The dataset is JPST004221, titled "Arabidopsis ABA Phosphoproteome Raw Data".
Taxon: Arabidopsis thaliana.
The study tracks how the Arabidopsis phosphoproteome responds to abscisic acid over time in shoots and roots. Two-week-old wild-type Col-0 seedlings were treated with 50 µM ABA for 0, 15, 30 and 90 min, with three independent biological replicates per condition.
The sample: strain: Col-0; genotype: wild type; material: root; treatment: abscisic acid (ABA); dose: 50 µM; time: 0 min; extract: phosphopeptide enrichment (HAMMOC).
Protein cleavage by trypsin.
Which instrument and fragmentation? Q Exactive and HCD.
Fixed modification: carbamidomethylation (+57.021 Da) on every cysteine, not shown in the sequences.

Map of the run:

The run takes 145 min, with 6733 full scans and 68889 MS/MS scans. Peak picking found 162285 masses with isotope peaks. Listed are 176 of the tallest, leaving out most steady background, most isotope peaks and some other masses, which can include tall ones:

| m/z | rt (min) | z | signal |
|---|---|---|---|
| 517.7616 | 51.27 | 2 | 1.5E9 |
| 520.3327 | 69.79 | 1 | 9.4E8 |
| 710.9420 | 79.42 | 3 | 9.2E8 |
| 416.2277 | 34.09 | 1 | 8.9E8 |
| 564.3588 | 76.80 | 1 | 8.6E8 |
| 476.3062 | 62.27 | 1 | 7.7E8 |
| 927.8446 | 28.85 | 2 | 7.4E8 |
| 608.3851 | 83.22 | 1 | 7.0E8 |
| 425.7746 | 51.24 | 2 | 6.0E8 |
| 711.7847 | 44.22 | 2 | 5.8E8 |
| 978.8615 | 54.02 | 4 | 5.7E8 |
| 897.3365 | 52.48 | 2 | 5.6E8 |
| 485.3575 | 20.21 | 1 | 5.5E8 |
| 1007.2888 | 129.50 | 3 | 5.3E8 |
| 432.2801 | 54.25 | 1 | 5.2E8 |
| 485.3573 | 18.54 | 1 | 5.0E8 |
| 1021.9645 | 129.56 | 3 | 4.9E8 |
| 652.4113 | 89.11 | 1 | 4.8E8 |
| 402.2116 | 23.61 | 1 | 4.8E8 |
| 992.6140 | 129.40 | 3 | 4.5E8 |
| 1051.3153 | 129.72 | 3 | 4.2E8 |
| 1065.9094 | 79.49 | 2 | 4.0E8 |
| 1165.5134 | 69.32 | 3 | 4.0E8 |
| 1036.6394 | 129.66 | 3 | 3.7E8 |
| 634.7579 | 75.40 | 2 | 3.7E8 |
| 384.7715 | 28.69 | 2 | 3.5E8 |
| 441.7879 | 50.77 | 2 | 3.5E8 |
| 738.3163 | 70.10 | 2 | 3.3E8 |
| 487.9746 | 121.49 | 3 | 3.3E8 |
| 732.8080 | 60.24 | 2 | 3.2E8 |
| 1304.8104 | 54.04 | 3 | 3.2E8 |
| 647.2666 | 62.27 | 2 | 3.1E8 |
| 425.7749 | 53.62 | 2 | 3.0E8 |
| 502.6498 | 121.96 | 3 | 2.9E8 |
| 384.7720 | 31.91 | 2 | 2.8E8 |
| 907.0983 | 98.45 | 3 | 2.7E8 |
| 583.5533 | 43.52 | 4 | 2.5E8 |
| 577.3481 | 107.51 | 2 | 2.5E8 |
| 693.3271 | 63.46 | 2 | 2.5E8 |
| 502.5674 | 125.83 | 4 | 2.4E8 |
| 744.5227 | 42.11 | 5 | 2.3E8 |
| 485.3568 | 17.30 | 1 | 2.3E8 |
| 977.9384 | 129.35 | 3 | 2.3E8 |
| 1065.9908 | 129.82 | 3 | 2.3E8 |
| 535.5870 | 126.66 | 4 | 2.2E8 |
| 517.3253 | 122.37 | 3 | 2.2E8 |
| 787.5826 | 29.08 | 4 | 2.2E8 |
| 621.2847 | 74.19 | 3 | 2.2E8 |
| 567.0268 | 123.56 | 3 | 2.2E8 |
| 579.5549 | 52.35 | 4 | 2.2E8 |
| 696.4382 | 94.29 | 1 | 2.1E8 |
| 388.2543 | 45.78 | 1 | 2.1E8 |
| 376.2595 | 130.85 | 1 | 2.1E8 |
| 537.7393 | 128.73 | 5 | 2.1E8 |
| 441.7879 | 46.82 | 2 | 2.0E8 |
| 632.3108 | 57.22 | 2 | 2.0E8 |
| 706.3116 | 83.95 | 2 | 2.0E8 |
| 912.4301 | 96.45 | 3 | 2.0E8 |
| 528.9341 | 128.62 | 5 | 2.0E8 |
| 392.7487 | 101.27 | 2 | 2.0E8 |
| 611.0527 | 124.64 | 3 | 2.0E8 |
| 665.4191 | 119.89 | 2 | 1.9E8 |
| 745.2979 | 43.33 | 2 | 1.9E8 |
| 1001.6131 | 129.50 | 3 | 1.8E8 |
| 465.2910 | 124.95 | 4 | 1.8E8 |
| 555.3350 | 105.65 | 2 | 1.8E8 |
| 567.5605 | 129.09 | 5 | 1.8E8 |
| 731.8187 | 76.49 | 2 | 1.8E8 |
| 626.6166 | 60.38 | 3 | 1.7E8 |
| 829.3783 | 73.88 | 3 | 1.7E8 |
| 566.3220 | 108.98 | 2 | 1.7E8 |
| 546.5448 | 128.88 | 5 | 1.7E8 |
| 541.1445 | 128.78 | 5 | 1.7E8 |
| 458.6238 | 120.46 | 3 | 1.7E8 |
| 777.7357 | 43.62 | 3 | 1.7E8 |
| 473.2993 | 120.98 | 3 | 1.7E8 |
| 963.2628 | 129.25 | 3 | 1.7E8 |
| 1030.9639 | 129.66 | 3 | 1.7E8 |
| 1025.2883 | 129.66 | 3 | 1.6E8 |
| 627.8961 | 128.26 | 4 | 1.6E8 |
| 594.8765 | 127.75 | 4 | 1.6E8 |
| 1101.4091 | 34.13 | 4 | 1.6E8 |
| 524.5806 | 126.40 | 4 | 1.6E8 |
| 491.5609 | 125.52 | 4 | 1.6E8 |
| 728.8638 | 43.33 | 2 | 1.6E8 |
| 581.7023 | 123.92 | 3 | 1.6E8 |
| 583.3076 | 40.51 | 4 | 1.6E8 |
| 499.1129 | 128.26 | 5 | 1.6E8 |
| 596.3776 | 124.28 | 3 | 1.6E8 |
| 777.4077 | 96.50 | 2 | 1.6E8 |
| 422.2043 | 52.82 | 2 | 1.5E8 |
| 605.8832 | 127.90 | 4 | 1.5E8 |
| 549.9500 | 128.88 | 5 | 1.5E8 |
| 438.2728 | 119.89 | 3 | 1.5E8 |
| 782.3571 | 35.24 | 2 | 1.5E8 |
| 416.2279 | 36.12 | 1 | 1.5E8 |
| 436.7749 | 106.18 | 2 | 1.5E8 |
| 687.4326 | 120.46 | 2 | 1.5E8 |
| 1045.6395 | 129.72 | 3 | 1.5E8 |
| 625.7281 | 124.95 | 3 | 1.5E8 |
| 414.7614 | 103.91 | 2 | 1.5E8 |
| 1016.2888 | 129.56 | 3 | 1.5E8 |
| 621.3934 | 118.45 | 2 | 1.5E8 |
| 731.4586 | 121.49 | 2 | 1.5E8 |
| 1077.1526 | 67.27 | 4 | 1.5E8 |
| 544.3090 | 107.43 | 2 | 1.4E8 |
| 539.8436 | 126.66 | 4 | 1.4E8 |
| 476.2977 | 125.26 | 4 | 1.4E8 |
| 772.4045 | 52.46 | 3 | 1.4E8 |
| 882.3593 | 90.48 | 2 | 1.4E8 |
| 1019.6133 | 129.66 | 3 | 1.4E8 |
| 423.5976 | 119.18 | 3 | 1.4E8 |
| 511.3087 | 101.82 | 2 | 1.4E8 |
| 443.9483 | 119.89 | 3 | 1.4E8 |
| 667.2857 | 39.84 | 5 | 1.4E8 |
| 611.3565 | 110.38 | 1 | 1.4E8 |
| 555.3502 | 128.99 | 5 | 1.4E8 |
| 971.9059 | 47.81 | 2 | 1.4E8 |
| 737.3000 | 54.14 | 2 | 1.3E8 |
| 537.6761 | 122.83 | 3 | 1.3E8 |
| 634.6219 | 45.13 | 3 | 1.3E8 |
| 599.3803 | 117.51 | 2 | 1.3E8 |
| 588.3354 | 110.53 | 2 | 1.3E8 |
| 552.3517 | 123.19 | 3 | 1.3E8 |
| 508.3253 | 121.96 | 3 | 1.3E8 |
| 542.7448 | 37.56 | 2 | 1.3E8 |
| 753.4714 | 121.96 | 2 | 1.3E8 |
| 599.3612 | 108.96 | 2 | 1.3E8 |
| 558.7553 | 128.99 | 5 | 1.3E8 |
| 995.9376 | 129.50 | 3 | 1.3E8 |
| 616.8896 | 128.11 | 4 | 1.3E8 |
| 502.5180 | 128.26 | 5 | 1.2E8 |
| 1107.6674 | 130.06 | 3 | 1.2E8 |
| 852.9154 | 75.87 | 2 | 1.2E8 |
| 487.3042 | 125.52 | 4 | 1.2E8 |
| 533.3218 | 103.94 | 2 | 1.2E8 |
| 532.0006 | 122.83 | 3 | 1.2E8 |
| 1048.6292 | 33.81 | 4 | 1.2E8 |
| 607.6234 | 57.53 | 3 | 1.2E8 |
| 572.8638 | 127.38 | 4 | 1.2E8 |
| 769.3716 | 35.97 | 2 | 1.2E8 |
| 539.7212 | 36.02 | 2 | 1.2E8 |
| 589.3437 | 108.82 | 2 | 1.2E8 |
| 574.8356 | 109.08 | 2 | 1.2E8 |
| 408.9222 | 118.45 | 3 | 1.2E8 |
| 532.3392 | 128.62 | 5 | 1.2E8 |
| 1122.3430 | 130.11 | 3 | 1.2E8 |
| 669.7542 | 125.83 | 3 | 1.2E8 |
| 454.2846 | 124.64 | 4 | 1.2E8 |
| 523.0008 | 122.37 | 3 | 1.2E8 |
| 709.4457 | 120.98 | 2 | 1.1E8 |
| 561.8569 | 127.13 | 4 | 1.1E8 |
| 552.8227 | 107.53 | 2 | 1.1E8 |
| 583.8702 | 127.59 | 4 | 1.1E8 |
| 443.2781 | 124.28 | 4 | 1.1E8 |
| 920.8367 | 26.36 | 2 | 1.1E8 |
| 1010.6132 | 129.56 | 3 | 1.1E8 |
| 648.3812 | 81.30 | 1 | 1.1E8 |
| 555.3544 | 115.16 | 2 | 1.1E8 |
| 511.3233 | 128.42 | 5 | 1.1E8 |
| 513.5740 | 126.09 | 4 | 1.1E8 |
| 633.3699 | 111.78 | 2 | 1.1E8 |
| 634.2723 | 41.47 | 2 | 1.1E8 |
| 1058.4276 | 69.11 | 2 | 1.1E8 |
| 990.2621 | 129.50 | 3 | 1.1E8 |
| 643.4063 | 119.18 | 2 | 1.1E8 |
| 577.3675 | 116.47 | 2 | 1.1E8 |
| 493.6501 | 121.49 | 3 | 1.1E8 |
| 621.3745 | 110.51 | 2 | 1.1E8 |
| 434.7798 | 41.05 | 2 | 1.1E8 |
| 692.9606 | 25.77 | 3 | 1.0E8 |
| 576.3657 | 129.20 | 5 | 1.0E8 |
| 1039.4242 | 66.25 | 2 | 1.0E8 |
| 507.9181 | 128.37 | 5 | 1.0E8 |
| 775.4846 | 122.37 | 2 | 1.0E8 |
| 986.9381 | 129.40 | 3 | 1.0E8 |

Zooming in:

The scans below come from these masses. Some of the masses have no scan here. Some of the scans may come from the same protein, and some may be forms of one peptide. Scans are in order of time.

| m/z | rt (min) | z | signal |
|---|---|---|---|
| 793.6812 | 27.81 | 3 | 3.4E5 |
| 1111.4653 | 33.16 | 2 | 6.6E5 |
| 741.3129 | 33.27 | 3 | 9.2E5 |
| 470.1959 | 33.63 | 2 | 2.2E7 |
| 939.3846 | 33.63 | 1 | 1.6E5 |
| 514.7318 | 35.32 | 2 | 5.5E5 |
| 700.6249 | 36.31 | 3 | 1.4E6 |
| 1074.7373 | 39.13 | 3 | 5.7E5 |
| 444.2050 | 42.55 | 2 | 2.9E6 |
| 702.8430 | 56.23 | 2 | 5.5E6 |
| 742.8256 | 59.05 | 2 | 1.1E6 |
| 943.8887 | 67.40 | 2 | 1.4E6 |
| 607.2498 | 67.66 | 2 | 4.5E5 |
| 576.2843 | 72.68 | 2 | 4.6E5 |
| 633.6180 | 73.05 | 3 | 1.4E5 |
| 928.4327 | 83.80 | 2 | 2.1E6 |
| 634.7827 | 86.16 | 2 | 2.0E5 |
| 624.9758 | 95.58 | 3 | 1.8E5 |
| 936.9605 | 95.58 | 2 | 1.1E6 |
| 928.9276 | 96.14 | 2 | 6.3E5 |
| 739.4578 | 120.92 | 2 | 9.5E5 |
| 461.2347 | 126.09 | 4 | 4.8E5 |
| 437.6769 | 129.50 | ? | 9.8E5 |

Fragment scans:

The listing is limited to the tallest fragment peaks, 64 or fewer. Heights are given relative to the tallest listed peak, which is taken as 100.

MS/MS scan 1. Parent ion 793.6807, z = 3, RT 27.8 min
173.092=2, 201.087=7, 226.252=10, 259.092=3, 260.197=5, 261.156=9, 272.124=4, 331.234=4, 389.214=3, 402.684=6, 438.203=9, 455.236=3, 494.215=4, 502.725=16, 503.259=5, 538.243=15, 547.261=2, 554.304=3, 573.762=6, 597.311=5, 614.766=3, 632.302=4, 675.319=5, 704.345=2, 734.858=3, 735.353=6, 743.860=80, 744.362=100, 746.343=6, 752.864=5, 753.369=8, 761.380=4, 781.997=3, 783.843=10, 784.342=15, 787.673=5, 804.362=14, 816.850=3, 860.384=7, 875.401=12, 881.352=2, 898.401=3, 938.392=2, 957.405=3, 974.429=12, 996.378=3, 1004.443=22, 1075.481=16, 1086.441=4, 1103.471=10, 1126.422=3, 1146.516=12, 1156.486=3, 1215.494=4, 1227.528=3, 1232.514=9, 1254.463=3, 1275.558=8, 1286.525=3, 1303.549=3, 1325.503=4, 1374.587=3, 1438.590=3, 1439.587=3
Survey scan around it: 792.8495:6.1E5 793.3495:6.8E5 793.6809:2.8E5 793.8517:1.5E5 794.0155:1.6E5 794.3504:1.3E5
First choice: RFNEQEAEAAEENNNENQNK at M+1 (prob. 99%)
Protein: Ribosomal protein L31 (A0MDV0)
Fragment annotation: y2+ at 261.156; y3+ at 389.214; y4+ at 503.259; y5+ at 632.302; y6+ at 746.343; y7+ at 860.384; y8+ at 974.429; y9+ at 1103.471; y10+ at 1232.514; y11+ at 1303.549; y12+ at 1374.587; b4+ at 547.261; b5+ at 675.319; b6+ at 804.362; b6++ at 402.684; b7+ at 875.401; b7++ at 438.203; b8+ at 1004.443; b8++ at 502.725; b9+ at 1075.481; b9++ at 538.243; b10+ at 1146.516; b10++ at 573.762; b11+ at 1275.558; b14++ at 816.850; b16++ at 938.392; y8-NH3+ at 957.405; y9-NH3+ at 1086.441; y10-NH3+ at 1215.494; y11-NH3+ at 1286.525; b8-NH3++ at 494.215; precursor-NH3+++ at 787.673; int(EA-CO) at 173.092; int(EA) at 201.087; int(EE) at 259.092; int(AEA) at 272.124

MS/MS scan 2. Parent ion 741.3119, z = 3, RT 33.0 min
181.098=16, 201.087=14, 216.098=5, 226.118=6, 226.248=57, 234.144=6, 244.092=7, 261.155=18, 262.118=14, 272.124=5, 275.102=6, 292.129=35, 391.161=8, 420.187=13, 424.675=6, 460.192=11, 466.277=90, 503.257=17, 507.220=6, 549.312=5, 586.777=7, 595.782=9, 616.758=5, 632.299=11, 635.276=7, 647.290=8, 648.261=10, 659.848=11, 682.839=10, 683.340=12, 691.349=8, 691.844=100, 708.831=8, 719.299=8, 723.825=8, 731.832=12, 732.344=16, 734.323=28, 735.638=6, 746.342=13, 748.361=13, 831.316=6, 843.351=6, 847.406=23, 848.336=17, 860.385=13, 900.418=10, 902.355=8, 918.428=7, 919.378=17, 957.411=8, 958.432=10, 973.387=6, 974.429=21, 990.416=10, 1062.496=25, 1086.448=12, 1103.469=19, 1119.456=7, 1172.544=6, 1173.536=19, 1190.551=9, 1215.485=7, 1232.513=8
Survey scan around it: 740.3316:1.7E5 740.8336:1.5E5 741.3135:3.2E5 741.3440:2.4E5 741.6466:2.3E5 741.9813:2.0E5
First choice: FNEQEAEAAEENNNENQNK (prob. 99%)
Protein: Ribosomal protein L31 (A0MDV0)
Fragment annotation: y2+ at 261.155; y4+ at 503.257; y5+ at 632.299; y6+ at 746.342; y7+ at 860.385; y8+ at 974.429; y9+ at 1103.469; y10+ at 1232.513; y10++ at 616.758; b2+ at 262.118; b3+ at 391.161; b5+ at 648.261; b6+ at 719.299; b7+ at 848.336; b8+ at 919.378; b9+ at 990.416; b10+ at 1119.456; y7-NH3+ at 843.351; y9-NH3+ at 1086.448; y10-NH3+ at 1215.485; b7-NH3+ at 831.316; b8-NH3+ at 902.355; b9-NH3+ at 973.387; precursor-NH3+++ at 735.638; int(AEA) at 272.124

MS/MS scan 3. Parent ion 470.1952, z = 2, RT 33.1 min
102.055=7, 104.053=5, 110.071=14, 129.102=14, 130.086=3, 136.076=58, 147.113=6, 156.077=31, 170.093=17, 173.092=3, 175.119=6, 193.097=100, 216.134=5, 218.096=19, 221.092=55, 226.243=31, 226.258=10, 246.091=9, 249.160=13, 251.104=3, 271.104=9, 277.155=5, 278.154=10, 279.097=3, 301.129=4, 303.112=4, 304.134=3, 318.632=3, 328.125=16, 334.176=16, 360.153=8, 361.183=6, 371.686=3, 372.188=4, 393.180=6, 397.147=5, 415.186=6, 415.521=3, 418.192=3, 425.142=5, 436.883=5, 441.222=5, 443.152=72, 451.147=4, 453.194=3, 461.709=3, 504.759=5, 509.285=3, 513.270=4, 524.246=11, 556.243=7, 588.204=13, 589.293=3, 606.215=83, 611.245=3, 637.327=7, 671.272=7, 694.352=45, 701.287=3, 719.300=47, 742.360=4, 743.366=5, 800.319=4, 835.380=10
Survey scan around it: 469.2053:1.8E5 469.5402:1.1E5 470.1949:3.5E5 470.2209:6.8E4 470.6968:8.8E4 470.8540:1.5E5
First choice: GYLYDGDH (prob. 99%)
Protein: MATH domain-containing protein (At3g20370, A0A384KW99)
Fragment annotation: y1+ at 156.077; y2+ at 271.104; y3+ at 328.125; y4+ at 443.152; y5+ at 606.215; y6+ at 719.300; y6++ at 360.153; b2+ at 221.092; b3+ at 334.176; y4-H2O+ at 425.142; y5-H2O+ at 588.204; y6-H2O+ at 701.287; a2+ at 193.097; int(YL-CO) at 249.160; int(YD-CO) at 251.104; int(YL) at 277.155; int(YD) at 279.097; int(YDGD) at 451.147; imm. H at 110.071; imm. Y at 136.076

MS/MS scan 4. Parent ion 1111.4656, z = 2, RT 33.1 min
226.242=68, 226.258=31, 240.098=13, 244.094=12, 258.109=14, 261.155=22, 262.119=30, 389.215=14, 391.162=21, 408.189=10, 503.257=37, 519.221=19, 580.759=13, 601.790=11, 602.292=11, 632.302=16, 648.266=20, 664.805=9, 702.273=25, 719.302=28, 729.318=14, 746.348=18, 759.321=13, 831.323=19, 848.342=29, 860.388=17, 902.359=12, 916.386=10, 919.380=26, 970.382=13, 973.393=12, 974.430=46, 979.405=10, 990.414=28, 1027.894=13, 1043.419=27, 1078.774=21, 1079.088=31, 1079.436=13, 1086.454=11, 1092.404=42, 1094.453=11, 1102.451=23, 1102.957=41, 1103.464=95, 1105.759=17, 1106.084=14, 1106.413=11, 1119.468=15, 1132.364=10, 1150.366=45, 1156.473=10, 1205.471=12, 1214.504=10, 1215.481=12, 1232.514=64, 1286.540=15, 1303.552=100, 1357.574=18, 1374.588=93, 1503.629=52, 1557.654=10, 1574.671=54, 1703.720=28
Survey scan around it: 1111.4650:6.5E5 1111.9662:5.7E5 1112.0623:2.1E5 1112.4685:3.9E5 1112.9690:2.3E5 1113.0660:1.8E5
The same neutral mass as scan 2, in a different charge state and at about the same time. Shared peaks include that scan's y2+, y4+, y5+, y6+, y7+, y8+, y9+ and y10+.
First choice: FNEQEAEAAEENNNENQNK (prob. 99%)
Protein: Ribosomal protein L31 (A0MDV0)
Fragment annotation: y2+ at 261.155; y3+ at 389.215; y4+ at 503.257; y5+ at 632.302; y6+ at 746.348; y7+ at 860.388; y8+ at 974.430; y9+ at 1103.464; y10+ at 1232.514; y11+ at 1303.552; y12+ at 1374.588; y13+ at 1503.629; y14+ at 1574.671; y15+ at 1703.720; y16++ at 916.386; b2+ at 262.119; b3+ at 391.162; b4+ at 519.221; b5+ at 648.266; b6+ at 719.302; b7+ at 848.342; b8+ at 919.380; b9+ at 990.414; b10+ at 1119.468; y6-NH3+ at 729.318; y9-NH3+ at 1086.454; y10-H2O+ at 1214.504; y10-NH3+ at 1215.481; y12-NH3+ at 1357.574; y14-NH3+ at 1557.654; b6-NH3+ at 702.273; b7-NH3+ at 831.323; b8-NH3+ at 902.359; b9-NH3+ at 973.393; precursor-H2O++ at 1102.451; precursor-NH3++ at 1102.957; int(EQ-H2O) at 240.098; int(NE) at 244.094; int(EQ) at 258.109

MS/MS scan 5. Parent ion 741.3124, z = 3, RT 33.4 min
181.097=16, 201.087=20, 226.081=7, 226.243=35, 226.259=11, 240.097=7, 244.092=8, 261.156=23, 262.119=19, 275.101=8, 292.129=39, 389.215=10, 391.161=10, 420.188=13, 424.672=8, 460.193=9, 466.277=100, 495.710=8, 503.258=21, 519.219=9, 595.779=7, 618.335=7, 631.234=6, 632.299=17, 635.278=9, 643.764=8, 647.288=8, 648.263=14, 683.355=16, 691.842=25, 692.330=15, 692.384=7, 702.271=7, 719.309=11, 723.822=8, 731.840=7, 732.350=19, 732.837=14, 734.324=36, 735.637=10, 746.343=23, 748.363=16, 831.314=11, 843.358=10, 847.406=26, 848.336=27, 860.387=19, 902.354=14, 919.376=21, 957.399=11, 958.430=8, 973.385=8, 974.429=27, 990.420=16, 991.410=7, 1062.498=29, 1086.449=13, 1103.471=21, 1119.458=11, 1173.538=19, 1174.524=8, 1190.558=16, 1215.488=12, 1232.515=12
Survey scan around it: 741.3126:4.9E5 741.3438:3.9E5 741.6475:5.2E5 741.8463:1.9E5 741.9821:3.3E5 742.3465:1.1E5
The same neutral mass as scan 4, at another charge and at about the same time. Recurring here: scan 4's y3+, y4+, y5+, y6+, y7+, y8+, y9+ and y10+.
First choice: FNEQEAEAAEENNNENQNK (prob. 99%)
Protein: Ribosomal protein L31 (A0MDV0)
Fragment annotation: y2+ at 261.156; y3+ at 389.215; y4+ at 503.258; y5+ at 632.299; y6+ at 746.343; y7+ at 860.387; y8+ at 974.429; y9+ at 1103.471; y10+ at 1232.515; b2+ at 262.119; b3+ at 391.161; b4+ at 519.219; b5+ at 648.263; b7+ at 848.336; b8+ at 919.376; b9+ at 990.420; b10+ at 1119.458; y7-NH3+ at 843.358; y8-NH3+ at 957.399; y9-NH3+ at 1086.449; y10-NH3+ at 1215.488; y11-NH3++ at 643.764; b5-NH3+ at 631.234; b6-NH3+ at 702.271; b7-NH3+ at 831.314; b8-NH3+ at 902.354; b9-NH3+ at 973.385; precursor-NH3+++ at 735.637; int(EA) at 201.087; int(NE-H2O) at 226.081; int(NE) at 244.092

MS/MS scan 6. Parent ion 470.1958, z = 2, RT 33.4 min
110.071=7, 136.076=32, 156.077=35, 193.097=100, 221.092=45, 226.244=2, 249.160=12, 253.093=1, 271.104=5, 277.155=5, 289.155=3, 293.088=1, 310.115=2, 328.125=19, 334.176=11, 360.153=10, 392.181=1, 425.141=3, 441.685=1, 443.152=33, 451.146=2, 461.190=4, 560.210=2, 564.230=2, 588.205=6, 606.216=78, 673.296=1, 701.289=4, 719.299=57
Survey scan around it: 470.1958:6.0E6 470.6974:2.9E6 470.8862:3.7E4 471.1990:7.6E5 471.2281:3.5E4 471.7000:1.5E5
Same precursor as scan 3 and at about the same time. The peaks in common include scan 3's b3+, y1+, y2+, y3+, y4+, y5+, y6+ and y6++.
First choice: GYLYDGDH (prob. 99%)
Protein: MATH domain-containing protein (At3g20370, A0A384KW99)
Fragment annotation: y1+ at 156.077; y2+ at 271.104; y3+ at 328.125; y4+ at 443.152; y5+ at 606.216; y6+ at 719.299; y6++ at 360.153; y7++ at 441.685; b2+ at 221.092; b3+ at 334.176; y2-H2O+ at 253.093; y3-H2O+ at 310.115; y4-H2O+ at 425.141; y5-H2O+ at 588.205; y6-H2O+ at 701.289; a2+ at 193.097; precursor-H2O++ at 461.190; int(YL-CO) at 249.160; int(YL) at 277.155; int(LYD) at 392.181; int(YDGD) at 451.146; imm. H at 110.071; imm. Y at 136.076

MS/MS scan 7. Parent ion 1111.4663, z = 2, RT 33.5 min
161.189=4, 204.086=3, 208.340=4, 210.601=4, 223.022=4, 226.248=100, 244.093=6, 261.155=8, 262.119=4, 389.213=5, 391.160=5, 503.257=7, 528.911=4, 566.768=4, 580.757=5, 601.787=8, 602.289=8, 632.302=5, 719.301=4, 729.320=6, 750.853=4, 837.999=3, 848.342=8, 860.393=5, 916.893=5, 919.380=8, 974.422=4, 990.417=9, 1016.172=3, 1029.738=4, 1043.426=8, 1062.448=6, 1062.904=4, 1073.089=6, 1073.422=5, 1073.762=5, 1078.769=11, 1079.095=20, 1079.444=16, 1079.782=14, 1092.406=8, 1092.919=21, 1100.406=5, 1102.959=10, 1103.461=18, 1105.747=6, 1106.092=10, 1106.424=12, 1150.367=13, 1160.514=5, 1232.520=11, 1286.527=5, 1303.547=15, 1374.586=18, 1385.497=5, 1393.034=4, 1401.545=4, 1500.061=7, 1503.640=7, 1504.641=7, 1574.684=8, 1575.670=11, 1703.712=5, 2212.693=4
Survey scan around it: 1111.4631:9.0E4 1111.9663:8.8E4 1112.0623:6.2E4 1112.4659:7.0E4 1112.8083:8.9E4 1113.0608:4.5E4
Same precursor as scan 4 and at about the same time. Shared peaks include that scan's y8+, y9+, y10+, y11+, y12+, y13+, y14+ and y15+.
First choice: FNEQEAEAAEENNNENQNK (prob. 99%)
Protein: Ribosomal protein L31 (A0MDV0)
Fragment annotation: y2+ at 261.155; y3+ at 389.213; y4+ at 503.257; y5+ at 632.302; y7+ at 860.393; y8+ at 974.422; y9+ at 1103.461; y10+ at 1232.520; y11+ at 1303.547; y12+ at 1374.586; y13+ at 1503.640; y14+ at 1574.684; y15+ at 1703.712; b2+ at 262.119; b3+ at 391.160; b6+ at 719.301; b7+ at 848.342; b8+ at 919.380; b9+ at 990.417; y6-NH3+ at 729.320; y11-NH3+ at 1286.527; precursor-NH3++ at 1102.959; y13+ M+1 at 1504.641

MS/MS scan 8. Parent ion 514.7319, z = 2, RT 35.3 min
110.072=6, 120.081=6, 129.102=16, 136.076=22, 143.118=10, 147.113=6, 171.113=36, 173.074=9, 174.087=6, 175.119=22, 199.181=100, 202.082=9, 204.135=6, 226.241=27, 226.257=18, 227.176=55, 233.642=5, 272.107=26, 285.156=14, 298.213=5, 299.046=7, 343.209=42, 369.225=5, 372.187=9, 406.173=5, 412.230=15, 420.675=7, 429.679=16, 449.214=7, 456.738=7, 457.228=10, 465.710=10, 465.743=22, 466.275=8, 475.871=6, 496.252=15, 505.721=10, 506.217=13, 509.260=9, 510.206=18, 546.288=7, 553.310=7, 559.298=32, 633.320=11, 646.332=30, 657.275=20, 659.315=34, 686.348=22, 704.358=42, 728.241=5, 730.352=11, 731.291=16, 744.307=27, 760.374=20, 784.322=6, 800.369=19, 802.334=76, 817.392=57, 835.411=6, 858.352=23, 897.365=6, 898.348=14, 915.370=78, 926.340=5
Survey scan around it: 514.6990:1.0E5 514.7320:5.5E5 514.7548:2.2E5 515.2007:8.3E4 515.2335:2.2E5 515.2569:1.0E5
First choice: IGNSFS(ph)PAR (prob. 99%)
Protein: Protein kinase domain-containing protein (C24_LOCUS26530, A0A5S9YHH1)
Fragment annotation: y1+ at 175.119; y3+ at 343.209; y4+ at 510.206; y5+ at 657.275; y6+ at 744.307; y7+ at 858.352; y7++ at 429.679; y8+ at 915.370; b2+ at 171.113; b3+ at 285.156; b4+ at 372.187; y4-H3PO4+ at 412.230; y5-H3PO4+ at 559.298; y6-H3PO4+ at 646.332; y7-H3PO4+ at 760.374; y7-H2O++ at 420.675; y8-H3PO4+ at 817.392; y8-H2O+ at 897.365; y8-NH3+ at 898.348; a2+ at 143.118; precursor-H3PO4++ at 465.743; precursor-H2O++ at 505.721; precursor-NH3++ at 506.217; int(NS-CO) at 174.087; int(NS) at 202.082; int(GNSF) at 406.173; imm. F at 120.081

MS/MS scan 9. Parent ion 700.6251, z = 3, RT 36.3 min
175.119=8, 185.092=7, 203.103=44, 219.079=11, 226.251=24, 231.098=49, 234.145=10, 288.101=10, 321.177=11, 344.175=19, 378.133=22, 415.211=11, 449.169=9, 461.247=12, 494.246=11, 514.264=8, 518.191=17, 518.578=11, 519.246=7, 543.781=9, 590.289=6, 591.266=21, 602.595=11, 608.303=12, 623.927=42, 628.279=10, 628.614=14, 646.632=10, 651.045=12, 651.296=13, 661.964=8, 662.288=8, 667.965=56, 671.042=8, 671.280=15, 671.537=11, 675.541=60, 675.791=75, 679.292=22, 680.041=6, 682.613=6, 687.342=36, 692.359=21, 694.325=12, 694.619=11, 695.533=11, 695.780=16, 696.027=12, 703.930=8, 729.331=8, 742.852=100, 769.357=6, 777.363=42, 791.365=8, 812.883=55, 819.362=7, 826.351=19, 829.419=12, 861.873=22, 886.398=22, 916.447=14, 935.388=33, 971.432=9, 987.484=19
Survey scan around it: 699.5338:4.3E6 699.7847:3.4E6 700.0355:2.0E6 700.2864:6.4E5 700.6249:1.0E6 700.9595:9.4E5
First choice: TEM(ox)AS(ph)PGDEVASHGSNLSSK (prob. 99%)
Protein: Phosphatidylinositol 4-kinase alpha 1 (PI4KA1, Q9SXA1)
Fragment annotation: y2+ at 234.145; y3+ at 321.177; y7+ at 692.359; y8+ at 829.419; y8++ at 415.211; y9+ at 916.447; y10+ at 987.484; y10++ at 494.246; y11++ at 543.781; y12++ at 608.303; y14++ at 694.325; y15++ at 742.852; y16++ at 826.351; y17++ at 861.873; y18++ at 935.388; y18+++ at 623.927; b2+ at 231.098; b3+ at 378.133; b4+ at 449.169; y16-H3PO4++ at 777.363; y17-H3PO4++ at 812.883; y18-H3PO4++ at 886.398; b5-H3PO4+ at 518.191; a2+ at 203.103; precursor-H3PO4+++ at 667.965; precursor-CH4SO+++ at 679.292; precursor-H2O+++ at 694.619; int(M(ox)A) at 219.079

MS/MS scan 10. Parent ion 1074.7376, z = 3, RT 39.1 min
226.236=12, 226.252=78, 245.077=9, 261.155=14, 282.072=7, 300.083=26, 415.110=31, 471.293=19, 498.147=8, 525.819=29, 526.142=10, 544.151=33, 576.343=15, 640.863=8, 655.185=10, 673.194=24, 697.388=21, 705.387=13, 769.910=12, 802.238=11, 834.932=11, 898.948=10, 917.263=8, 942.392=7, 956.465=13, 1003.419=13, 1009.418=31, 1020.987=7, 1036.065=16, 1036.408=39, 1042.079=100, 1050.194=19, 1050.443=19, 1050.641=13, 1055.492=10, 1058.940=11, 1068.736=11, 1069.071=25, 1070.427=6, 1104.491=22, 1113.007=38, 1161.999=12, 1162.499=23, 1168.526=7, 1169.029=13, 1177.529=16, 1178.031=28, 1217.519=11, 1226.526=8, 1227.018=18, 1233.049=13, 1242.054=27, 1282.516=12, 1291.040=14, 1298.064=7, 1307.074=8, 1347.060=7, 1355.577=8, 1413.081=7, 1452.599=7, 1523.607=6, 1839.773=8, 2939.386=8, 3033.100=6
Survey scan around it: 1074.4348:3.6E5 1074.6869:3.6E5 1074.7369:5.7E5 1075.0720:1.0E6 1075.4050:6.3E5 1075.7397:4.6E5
First choice: no reliable match

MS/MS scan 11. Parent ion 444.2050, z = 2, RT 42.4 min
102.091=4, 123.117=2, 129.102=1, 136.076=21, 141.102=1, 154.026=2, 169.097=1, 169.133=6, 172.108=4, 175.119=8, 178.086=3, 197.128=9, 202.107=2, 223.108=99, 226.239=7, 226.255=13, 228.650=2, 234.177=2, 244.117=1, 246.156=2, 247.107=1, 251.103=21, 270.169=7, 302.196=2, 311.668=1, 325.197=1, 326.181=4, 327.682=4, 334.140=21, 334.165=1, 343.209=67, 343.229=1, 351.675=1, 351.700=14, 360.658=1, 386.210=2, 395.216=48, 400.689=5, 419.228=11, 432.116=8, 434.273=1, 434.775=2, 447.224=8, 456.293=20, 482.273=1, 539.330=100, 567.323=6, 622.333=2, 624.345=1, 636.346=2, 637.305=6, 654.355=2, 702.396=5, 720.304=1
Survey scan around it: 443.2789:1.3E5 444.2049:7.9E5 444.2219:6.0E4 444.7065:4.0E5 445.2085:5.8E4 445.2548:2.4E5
First choice: SYT(ph)LPAR (prob. 99%)
Protein: Transcription factor MYC/MYB N-terminal domain-containing protein (At5g53900, A0A5S9YG37)
Fragment annotation: y1+ at 175.119; y2+ at 246.156; y3+ at 343.209; y4+ at 456.293; y4++ at 228.650; y5+ at 637.305; y6++ at 400.689; b2+ at 251.103; b3+ at 432.116; y3-H2O+ at 325.197; y3-NH3+ at 326.181; y5-H3PO4+ at 539.330; y5-H3PO4++ at 270.169; y6-H3PO4+ at 702.396; y6-H3PO4++ at 351.700; b3-H3PO4+ at 334.140; b4-H3PO4+ at 447.224; a2+ at 223.108; precursor-H3PO4++ at 395.216; int(PA-CO) at 141.102; int(PA) at 169.097; imm. Y at 136.076

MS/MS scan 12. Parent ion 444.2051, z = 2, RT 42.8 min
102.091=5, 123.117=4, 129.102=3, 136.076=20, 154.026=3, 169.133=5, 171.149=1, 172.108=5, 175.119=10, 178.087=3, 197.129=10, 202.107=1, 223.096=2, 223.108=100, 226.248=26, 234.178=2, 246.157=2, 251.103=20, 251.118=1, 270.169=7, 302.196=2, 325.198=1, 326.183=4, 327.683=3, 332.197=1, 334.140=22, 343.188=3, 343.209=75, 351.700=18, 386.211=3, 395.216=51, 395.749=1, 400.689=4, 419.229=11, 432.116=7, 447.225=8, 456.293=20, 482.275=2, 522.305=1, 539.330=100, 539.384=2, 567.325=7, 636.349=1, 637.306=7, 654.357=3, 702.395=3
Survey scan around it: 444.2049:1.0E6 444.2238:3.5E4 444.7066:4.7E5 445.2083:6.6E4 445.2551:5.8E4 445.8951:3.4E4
The same precursor as scan 11 and at about the same time. The peaks in common include scan 11's b2+, b3+, y1+, y2+, y3+, y4+, y5+ and y6++.
First choice: SYT(ph)LPAR (prob. 99%)
Protein: Transcription factor MYC/MYB N-terminal domain-containing protein (At5g53900, A0A5S9YG37)
Fragment annotation: y1+ at 175.119; y2+ at 246.157; y3+ at 343.209; y4+ at 456.293; y5+ at 637.306; y6++ at 400.689; b2+ at 251.103; b3+ at 432.116; y3-H2O+ at 325.198; y3-NH3+ at 326.183; y5-H3PO4+ at 539.330; y5-H3PO4++ at 270.169; y6-H3PO4+ at 702.395; y6-H3PO4++ at 351.700; b3-H3PO4+ at 334.140; b4-H3PO4+ at 447.225; a2+ at 223.108; precursor-H3PO4++ at 395.216; imm. Y at 136.076

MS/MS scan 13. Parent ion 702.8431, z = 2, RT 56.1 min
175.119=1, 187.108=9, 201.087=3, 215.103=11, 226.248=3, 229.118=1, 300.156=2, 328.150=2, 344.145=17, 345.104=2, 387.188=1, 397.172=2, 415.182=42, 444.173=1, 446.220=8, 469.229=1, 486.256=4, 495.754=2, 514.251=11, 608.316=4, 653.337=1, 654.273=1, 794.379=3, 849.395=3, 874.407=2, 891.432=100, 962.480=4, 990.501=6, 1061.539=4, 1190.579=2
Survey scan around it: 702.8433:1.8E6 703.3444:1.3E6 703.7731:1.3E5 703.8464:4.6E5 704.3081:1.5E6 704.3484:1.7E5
First choice: DVEAVPGEGFQTR (prob. 99%)
Protein: Aquaporin PIP2-1 (PIP2-1, P43286)
Fragment annotation: y1+ at 175.119; y5+ at 608.316; y7+ at 794.379; y8+ at 891.432; y8++ at 446.220; y9+ at 990.501; y9++ at 495.754; y10+ at 1061.539; y11+ at 1190.579; b2+ at 215.103; b3+ at 344.145; b4+ at 415.182; b5+ at 514.251; y8-NH3+ at 874.407; b4-H2O+ at 397.172; a2+ at 187.108; a4+ at 387.188; a5+ at 486.256; int(EA) at 201.087; int(VE) at 229.118; int(VEA) at 300.156

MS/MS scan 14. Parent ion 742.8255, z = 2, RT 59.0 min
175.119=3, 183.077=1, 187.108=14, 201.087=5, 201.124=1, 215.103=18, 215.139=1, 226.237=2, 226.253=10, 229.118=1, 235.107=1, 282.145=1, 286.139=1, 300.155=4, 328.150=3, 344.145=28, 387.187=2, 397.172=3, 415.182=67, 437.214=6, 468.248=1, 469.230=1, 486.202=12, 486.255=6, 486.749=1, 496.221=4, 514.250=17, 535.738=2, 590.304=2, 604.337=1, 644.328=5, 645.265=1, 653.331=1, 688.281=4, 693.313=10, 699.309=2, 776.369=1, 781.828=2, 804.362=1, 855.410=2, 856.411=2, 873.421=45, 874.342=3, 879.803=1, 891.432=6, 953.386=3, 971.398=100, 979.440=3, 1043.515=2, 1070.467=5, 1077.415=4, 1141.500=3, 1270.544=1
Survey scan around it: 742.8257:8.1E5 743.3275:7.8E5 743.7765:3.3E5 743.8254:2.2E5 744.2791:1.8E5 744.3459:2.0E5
Compared with scan 13, this peptide measures about 79.96 Da heavier. The peaks in common include scan 13's b2+, b3+, b4+, b5+ and y1+. Shifted by that mass, divided by the ion's charge: that scan's y5+ to 688.281, y7+ to 874.342, y8+ to 971.398, y8++ to 486.202, y9+ to 1070.467.
First choice: DVEAVPGEGFQT(ph)R (prob. 99%)
Protein: Aquaporin PIP2-1 (PIP2-1, P43286)
Fragment annotation: y1+ at 175.119; y5+ at 688.281; y7+ at 874.342; y8+ at 971.398; y8++ at 486.202; y9+ at 1070.467; y9++ at 535.738; y10+ at 1141.500; y11+ at 1270.544; b2+ at 215.103; b3+ at 344.145; b4+ at 415.182; b5+ at 514.250; y5-H3PO4+ at 590.304; y7-H3PO4+ at 776.369; y8-H3PO4+ at 873.421; y8-H2O+ at 953.386; y8-H3PO4++ at 437.214; y9-H3PO4++ at 486.749; b4-H2O+ at 397.172; a2+ at 187.108; a4+ at 387.187; a5+ at 486.255; int(EA-H2O) at 183.077; int(EA) at 201.087; int(VE-CO) at 201.124; int(VE) at 229.118; int(VEA-H2O) at 282.145; int(VEA) at 300.155

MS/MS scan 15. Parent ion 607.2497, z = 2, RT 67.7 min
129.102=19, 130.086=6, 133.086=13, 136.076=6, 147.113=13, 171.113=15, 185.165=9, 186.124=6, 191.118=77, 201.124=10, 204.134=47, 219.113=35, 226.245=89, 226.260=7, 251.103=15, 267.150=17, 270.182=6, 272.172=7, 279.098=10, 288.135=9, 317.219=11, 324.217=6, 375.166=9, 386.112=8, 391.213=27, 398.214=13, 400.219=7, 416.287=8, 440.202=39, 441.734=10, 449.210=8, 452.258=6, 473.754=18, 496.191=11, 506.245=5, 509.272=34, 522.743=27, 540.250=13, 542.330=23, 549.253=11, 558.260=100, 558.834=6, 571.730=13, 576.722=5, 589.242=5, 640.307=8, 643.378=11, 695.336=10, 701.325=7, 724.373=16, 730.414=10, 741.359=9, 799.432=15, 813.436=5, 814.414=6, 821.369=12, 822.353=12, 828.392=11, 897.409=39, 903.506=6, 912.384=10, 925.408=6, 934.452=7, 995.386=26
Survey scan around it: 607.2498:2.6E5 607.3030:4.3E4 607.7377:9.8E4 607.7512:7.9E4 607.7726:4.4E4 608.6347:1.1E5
First choice: AFS(ph)STGS(ph)VLGK (prob. 98%)
Protein: Cellulose synthase (AT9943_LOCUS21233, A0A7G2FHE6)
Fragment annotation: y1+ at 147.113; y2+ at 204.134; y3+ at 317.219; y4+ at 416.287; y6+ at 640.307; y7+ at 741.359; y8+ at 828.392; y9+ at 995.386; y10++ at 571.730; b2+ at 219.113; b3+ at 386.112; y1-H2O+ at 129.102; y1-NH3+ at 130.086; y2-H2O+ at 186.124; y6-H3PO4+ at 542.330; y7-H3PO4+ at 643.378; y8-H3PO4+ at 730.414; y9-H3PO4+ at 897.409; y9-H3PO4++ at 449.210; y10-H3PO4++ at 522.743; b3-H3PO4+ at 288.135; b4-H3PO4+ at 375.166; b9-H3PO4+ at 912.384; a2+ at 191.118; precursor-H3PO4++ at 558.260; int(LG) at 171.113; int(VLG) at 270.182

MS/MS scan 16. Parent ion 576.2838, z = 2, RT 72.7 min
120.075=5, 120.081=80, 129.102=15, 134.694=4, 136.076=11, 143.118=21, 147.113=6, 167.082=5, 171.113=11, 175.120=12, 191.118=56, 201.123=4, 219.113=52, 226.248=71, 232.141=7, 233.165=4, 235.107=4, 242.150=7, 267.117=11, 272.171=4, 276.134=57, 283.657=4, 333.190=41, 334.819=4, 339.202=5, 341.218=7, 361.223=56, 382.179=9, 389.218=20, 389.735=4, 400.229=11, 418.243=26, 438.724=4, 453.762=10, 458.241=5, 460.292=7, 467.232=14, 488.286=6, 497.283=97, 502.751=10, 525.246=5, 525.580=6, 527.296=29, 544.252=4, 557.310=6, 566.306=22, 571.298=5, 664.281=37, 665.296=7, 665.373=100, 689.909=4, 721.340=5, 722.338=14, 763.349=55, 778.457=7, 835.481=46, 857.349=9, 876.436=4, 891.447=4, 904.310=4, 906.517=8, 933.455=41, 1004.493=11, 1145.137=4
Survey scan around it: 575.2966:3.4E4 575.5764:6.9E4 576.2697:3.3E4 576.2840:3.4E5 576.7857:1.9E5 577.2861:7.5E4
First choice: FAGIVS(ph)PPAGR (prob. 99%)
Protein: Uncharacterized protein At5g49945 (At5g49945, Q94CC0)
Fragment annotation: y1+ at 175.120; y2+ at 232.141; y4+ at 400.229; y5+ at 497.283; y6+ at 664.281; y7+ at 763.349; y7++ at 382.179; y8+ at 876.436; y8++ at 438.724; y9+ at 933.455; y9++ at 467.232; y10+ at 1004.493; y10++ at 502.751; b2+ at 219.113; b3+ at 276.134; b4+ at 389.218; b5+ at 488.286; y6-H3PO4+ at 566.306; y6-H3PO4++ at 283.657; y7-H3PO4+ at 665.373; y7-H3PO4++ at 333.190; y8-H3PO4+ at 778.457; y8-H3PO4++ at 389.735; y9-H3PO4+ at 835.481; y9-H3PO4++ at 418.243; y10-H3PO4+ at 906.517; y10-H3PO4++ at 453.762; b6-H3PO4+ at 557.310; a2+ at 191.118; a4+ at 361.223; a5+ at 460.292; precursor-H3PO4++ at 527.296; int(GI-CO) at 143.118; int(GI) at 171.113; int(AGI) at 242.150; int(AGIV) at 341.218; imm. F at 120.081

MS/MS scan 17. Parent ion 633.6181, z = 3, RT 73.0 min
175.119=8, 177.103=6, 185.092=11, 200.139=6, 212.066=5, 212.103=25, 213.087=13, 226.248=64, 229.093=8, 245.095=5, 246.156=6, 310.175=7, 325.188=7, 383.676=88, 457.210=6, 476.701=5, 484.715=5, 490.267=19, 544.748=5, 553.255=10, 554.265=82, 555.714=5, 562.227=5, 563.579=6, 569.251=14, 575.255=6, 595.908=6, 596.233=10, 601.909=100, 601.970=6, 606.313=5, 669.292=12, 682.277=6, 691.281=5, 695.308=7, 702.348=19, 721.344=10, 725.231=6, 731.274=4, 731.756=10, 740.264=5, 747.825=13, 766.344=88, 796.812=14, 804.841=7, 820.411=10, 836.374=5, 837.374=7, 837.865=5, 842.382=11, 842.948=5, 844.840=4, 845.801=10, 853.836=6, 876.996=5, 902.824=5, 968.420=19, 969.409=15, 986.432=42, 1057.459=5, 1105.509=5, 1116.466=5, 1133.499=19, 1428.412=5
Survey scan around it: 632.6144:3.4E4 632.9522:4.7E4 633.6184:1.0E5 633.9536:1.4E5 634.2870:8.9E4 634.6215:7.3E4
First choice: NNTIHDFSGFPDPM(ox)YK (prob. 99%)
Protein: Extradiol ring-cleavage dioxygenase (LIGB, Q949R4)
Fragment annotation: y2+ at 310.175; y3+ at 457.210; y4+ at 554.265; y5+ at 669.292; y6+ at 766.344; y6++ at 383.676; y9+ at 1057.459; b2+ at 229.093; b6+ at 695.308; b7+ at 842.382; b9+ at 986.432; b10+ at 1133.499; y4-CH4SO+ at 490.267; y6-CH4SO+ at 702.348; b2-NH3+ at 212.066; b9-H2O+ at 968.420; b9-NH3+ at 969.409; b9-H2O++ at 484.715; b10-NH3+ at 1116.466; a10+ at 1105.509; int(PD-CO) at 185.092; int(PD) at 213.087; int(PM(ox)) at 245.095

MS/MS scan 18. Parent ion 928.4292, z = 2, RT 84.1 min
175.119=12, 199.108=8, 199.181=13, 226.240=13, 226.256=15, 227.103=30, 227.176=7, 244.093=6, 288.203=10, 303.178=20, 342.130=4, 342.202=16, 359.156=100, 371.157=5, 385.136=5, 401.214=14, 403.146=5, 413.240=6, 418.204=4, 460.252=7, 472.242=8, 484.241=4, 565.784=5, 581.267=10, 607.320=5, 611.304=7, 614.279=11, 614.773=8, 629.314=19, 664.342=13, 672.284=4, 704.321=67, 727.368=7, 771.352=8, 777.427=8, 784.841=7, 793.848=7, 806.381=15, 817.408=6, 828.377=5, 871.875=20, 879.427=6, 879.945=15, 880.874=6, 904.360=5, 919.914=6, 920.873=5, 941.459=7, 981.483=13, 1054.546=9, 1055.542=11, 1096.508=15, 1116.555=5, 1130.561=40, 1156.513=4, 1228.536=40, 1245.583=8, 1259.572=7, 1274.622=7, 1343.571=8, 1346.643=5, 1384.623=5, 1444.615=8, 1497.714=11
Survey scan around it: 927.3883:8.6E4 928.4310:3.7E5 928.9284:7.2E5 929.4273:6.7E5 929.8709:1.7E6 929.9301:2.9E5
First choice: DIQQEIQDGEVEIPEN (prob. 90%)
Protein: Large ribosomal subunit protein uL11z (RPL12A, P50883)
Fragment annotation: y3+ at 359.156; y4+ at 472.242; b5+ at 614.279; b6+ at 727.368; b10+ at 1156.513; b12+ at 1384.623; b13+ at 1497.714; y2-H2O+ at 244.093; y3-NH3+ at 342.130; precursor-NH3++ at 919.914; int(VEI) at 342.202

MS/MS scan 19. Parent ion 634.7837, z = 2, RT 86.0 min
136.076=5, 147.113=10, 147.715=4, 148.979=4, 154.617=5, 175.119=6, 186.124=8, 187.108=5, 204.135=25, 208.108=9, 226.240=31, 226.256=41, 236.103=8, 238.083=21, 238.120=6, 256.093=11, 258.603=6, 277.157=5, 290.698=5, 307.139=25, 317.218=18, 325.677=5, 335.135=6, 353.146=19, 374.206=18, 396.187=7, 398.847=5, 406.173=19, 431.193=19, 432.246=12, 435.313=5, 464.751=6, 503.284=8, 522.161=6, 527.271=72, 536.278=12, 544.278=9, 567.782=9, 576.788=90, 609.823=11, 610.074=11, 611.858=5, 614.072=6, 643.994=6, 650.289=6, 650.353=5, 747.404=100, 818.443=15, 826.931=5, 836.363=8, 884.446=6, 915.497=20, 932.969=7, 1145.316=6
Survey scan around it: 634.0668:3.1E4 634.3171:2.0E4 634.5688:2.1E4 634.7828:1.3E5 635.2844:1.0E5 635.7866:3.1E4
First choice: (ac)-GSS(ph)PAPFADIGK (prob. 90%) / (ac)-GS(ph)SPAPFADIGK (prob. 10%)
Protein: Mitochondrial outer membrane protein porin 4 (VDAC4, Q9FKM2)
Fragment annotation under the best match: y1+ at 147.113; y2+ at 204.135; y3+ at 317.218; y4+ at 432.246; y5+ at 503.284; y6+ at 650.353; y6++ at 325.677; y7+ at 747.404; y7++ at 374.206; y8+ at 818.443; y9+ at 915.497; b5+ at 522.161; y2-H2O+ at 186.124; y2-NH3+ at 187.108; y11-H3PO4++ at 536.278; b3-H3PO4+ at 256.093; b4-H3PO4+ at 353.146; int(PFAD) at 431.193; int(PFADI) at 544.278

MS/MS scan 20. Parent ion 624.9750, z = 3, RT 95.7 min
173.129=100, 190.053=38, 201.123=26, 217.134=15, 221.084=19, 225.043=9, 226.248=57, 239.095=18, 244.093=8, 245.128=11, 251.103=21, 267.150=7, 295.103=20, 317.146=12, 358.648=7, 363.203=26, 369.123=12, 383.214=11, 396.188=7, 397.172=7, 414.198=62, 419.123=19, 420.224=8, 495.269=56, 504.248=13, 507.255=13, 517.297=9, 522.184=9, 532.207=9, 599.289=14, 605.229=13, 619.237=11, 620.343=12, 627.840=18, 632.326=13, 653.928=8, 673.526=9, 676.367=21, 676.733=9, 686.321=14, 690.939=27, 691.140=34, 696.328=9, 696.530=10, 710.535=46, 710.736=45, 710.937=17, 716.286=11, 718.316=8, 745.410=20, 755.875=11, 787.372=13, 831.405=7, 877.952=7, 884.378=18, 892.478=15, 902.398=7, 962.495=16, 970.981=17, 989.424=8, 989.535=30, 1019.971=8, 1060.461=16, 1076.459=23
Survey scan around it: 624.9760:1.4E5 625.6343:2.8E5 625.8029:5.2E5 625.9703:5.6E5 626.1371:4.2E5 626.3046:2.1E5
First choice: DYQDPPPAPFIDGAELK (prob. 99%)
Protein: Aquaporin PIP2-1 (PIP2-1, P43286)
Fragment annotation: y5+ at 517.297; y6+ at 632.326; y7+ at 745.410; y8+ at 892.478; y9+ at 989.535; y9++ at 495.269; y12++ at 627.840; y13++ at 676.367; b4+ at 522.184; b5+ at 619.237; b6+ at 716.286; b8+ at 884.378; a2+ at 251.103; int(DGA) at 244.093; int(PPPA) at 363.203

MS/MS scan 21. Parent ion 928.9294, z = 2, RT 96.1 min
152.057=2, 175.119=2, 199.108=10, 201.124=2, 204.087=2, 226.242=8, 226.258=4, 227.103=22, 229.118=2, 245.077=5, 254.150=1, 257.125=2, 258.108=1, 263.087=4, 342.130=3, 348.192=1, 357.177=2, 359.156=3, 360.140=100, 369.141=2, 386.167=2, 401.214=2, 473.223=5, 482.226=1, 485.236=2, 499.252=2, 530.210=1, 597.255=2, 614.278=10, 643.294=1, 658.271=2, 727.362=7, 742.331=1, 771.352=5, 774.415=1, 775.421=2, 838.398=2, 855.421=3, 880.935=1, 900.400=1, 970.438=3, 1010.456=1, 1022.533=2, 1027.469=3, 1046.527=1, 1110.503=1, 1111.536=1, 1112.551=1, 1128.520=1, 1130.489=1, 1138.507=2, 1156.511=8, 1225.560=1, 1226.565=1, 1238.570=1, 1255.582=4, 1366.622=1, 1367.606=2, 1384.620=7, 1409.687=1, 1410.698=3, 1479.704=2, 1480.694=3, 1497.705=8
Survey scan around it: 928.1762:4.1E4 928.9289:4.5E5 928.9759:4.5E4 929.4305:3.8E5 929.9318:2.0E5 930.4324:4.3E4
Compared with scan 18, this peptide measures about 1.00 Da heavier. The peaks in common include scan 18's b5+, b6+, b10+, b12+ and b13+.
First choice: DIQQEIQDGEVEIPEN(deam) (prob. 99%)
Protein: Large ribosomal subunit protein uL11z (RPL12A, P50883)
Fragment annotation: y2+ at 263.087; y3+ at 360.140; y4+ at 473.223; y10+ at 1130.489; b2+ at 229.118; b3+ at 357.177; b4+ at 485.236; b5+ at 614.278; b6+ at 727.362; b7+ at 855.421; b8+ at 970.438; b9+ at 1027.469; b10+ at 1156.511; b11+ at 1255.582; b12+ at 1384.620; b13+ at 1497.705; y2-H2O+ at 245.077; y3-H2O+ at 342.130; y11-H2O+ at 1225.560; b5-NH3+ at 597.255; b7-NH3+ at 838.398; b10-H2O+ at 1138.507; b12-H2O+ at 1366.622; b12-NH3+ at 1367.606; b13-H2O+ at 1479.704; a2+ at 201.124; a10+ at 1128.520; int(PE-CO) at 199.108; int(PE) at 227.103; int(QQ) at 257.125; int(QE) at 258.108; int(QQE) at 386.167; int(IQQE) at 499.252; y11-H2O+ M+1 at 1226.565

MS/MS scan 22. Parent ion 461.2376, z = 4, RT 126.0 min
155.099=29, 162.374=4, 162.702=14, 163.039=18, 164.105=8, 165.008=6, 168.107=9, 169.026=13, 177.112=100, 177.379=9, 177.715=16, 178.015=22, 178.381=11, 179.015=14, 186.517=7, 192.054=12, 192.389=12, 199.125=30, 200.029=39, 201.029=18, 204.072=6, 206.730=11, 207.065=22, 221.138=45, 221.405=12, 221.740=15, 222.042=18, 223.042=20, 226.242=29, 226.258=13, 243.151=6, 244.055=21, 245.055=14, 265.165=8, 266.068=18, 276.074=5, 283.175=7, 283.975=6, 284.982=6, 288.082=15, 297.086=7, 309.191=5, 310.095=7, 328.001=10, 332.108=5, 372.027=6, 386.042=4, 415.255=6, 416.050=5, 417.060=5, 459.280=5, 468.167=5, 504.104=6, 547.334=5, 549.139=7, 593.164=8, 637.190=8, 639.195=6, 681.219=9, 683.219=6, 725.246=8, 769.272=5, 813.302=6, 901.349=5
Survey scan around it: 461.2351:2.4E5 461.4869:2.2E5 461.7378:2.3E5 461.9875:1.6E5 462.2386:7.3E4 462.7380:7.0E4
First choice: not identified

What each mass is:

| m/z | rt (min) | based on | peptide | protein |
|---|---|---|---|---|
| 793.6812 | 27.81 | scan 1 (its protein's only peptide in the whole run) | RFNEQEAEAAEENNNENQNK at M+1 | Ribosomal protein L31 (A0MDV0) (rests on one peptide) |
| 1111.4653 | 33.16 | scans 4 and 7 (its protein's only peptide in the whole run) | FNEQEAEAAEENNNENQNK | Ribosomal protein L31 (A0MDV0) (rests on one peptide) |
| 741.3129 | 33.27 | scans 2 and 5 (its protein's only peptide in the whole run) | FNEQEAEAAEENNNENQNK | Ribosomal protein L31 (A0MDV0) (rests on one peptide) |
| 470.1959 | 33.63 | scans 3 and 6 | GYLYDGDH | MATH domain-containing protein (A0A384KW99) |
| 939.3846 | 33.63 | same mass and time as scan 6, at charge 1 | GYLYDGDH | MATH domain-containing protein (A0A384KW99) |
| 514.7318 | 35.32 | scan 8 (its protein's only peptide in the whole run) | IGNSFS(ph)PAR | Protein kinase domain-containing protein (A0A5S9YHH1) (rests on one peptide) |
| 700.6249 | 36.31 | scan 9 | TEM(ox)AS(ph)PGDEVASHGSNLSSK | PI4KA1 |
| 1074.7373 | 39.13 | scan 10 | unknown | - |
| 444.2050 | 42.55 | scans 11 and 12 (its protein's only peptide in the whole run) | SYT(ph)LPAR | Transcription factor MYC/MYB N-terminal domain-containing protein (A0A5S9YG37) (rests on one peptide) |
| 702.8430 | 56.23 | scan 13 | DVEAVPGEGFQTR | PIP2-1 |
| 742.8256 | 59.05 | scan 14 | DVEAVPGEGFQT(ph)R | PIP2-1 |
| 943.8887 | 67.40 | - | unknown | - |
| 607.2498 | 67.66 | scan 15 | AFS(ph)STGS(ph)VLGK | Cellulose synthase (A0A7G2FHE6) |
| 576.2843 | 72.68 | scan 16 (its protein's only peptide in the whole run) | FAGIVS(ph)PPAGR | At5g49945 (rests on one peptide) |
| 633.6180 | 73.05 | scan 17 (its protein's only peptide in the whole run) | NNTIHDFSGFPDPM(ox)YK | LIGB (rests on one peptide) |
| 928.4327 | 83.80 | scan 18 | DIQQEIQDGEVEIPEN | RPL12A |
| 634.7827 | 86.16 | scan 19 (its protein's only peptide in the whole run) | (ac)-GSS(ph)PAPFADIGK (site uncertain) | VDAC4 (rests on one peptide) |
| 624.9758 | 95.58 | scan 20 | DYQDPPPAPFIDGAELK | PIP2-1 |
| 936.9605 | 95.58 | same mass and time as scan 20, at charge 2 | DYQDPPPAPFIDGAELK | PIP2-1 |
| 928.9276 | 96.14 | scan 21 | DIQQEIQDGEVEIPEN(deam) | RPL12A |
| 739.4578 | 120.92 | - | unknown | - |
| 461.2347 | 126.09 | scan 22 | unknown | - |
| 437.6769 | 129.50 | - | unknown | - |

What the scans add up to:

- Scans 1, 2, 4, 5 and 7: 2 peptides of Ribosomal protein L31 (A0MDV0). These scans cover residues 57-76 of its 77 residues.
- Scans 13, 14 and 20: 2 peptides of Aquaporin PIP2-1 (PIP2-1, P43286). These scans cover residues 4-33 of its 287 residues.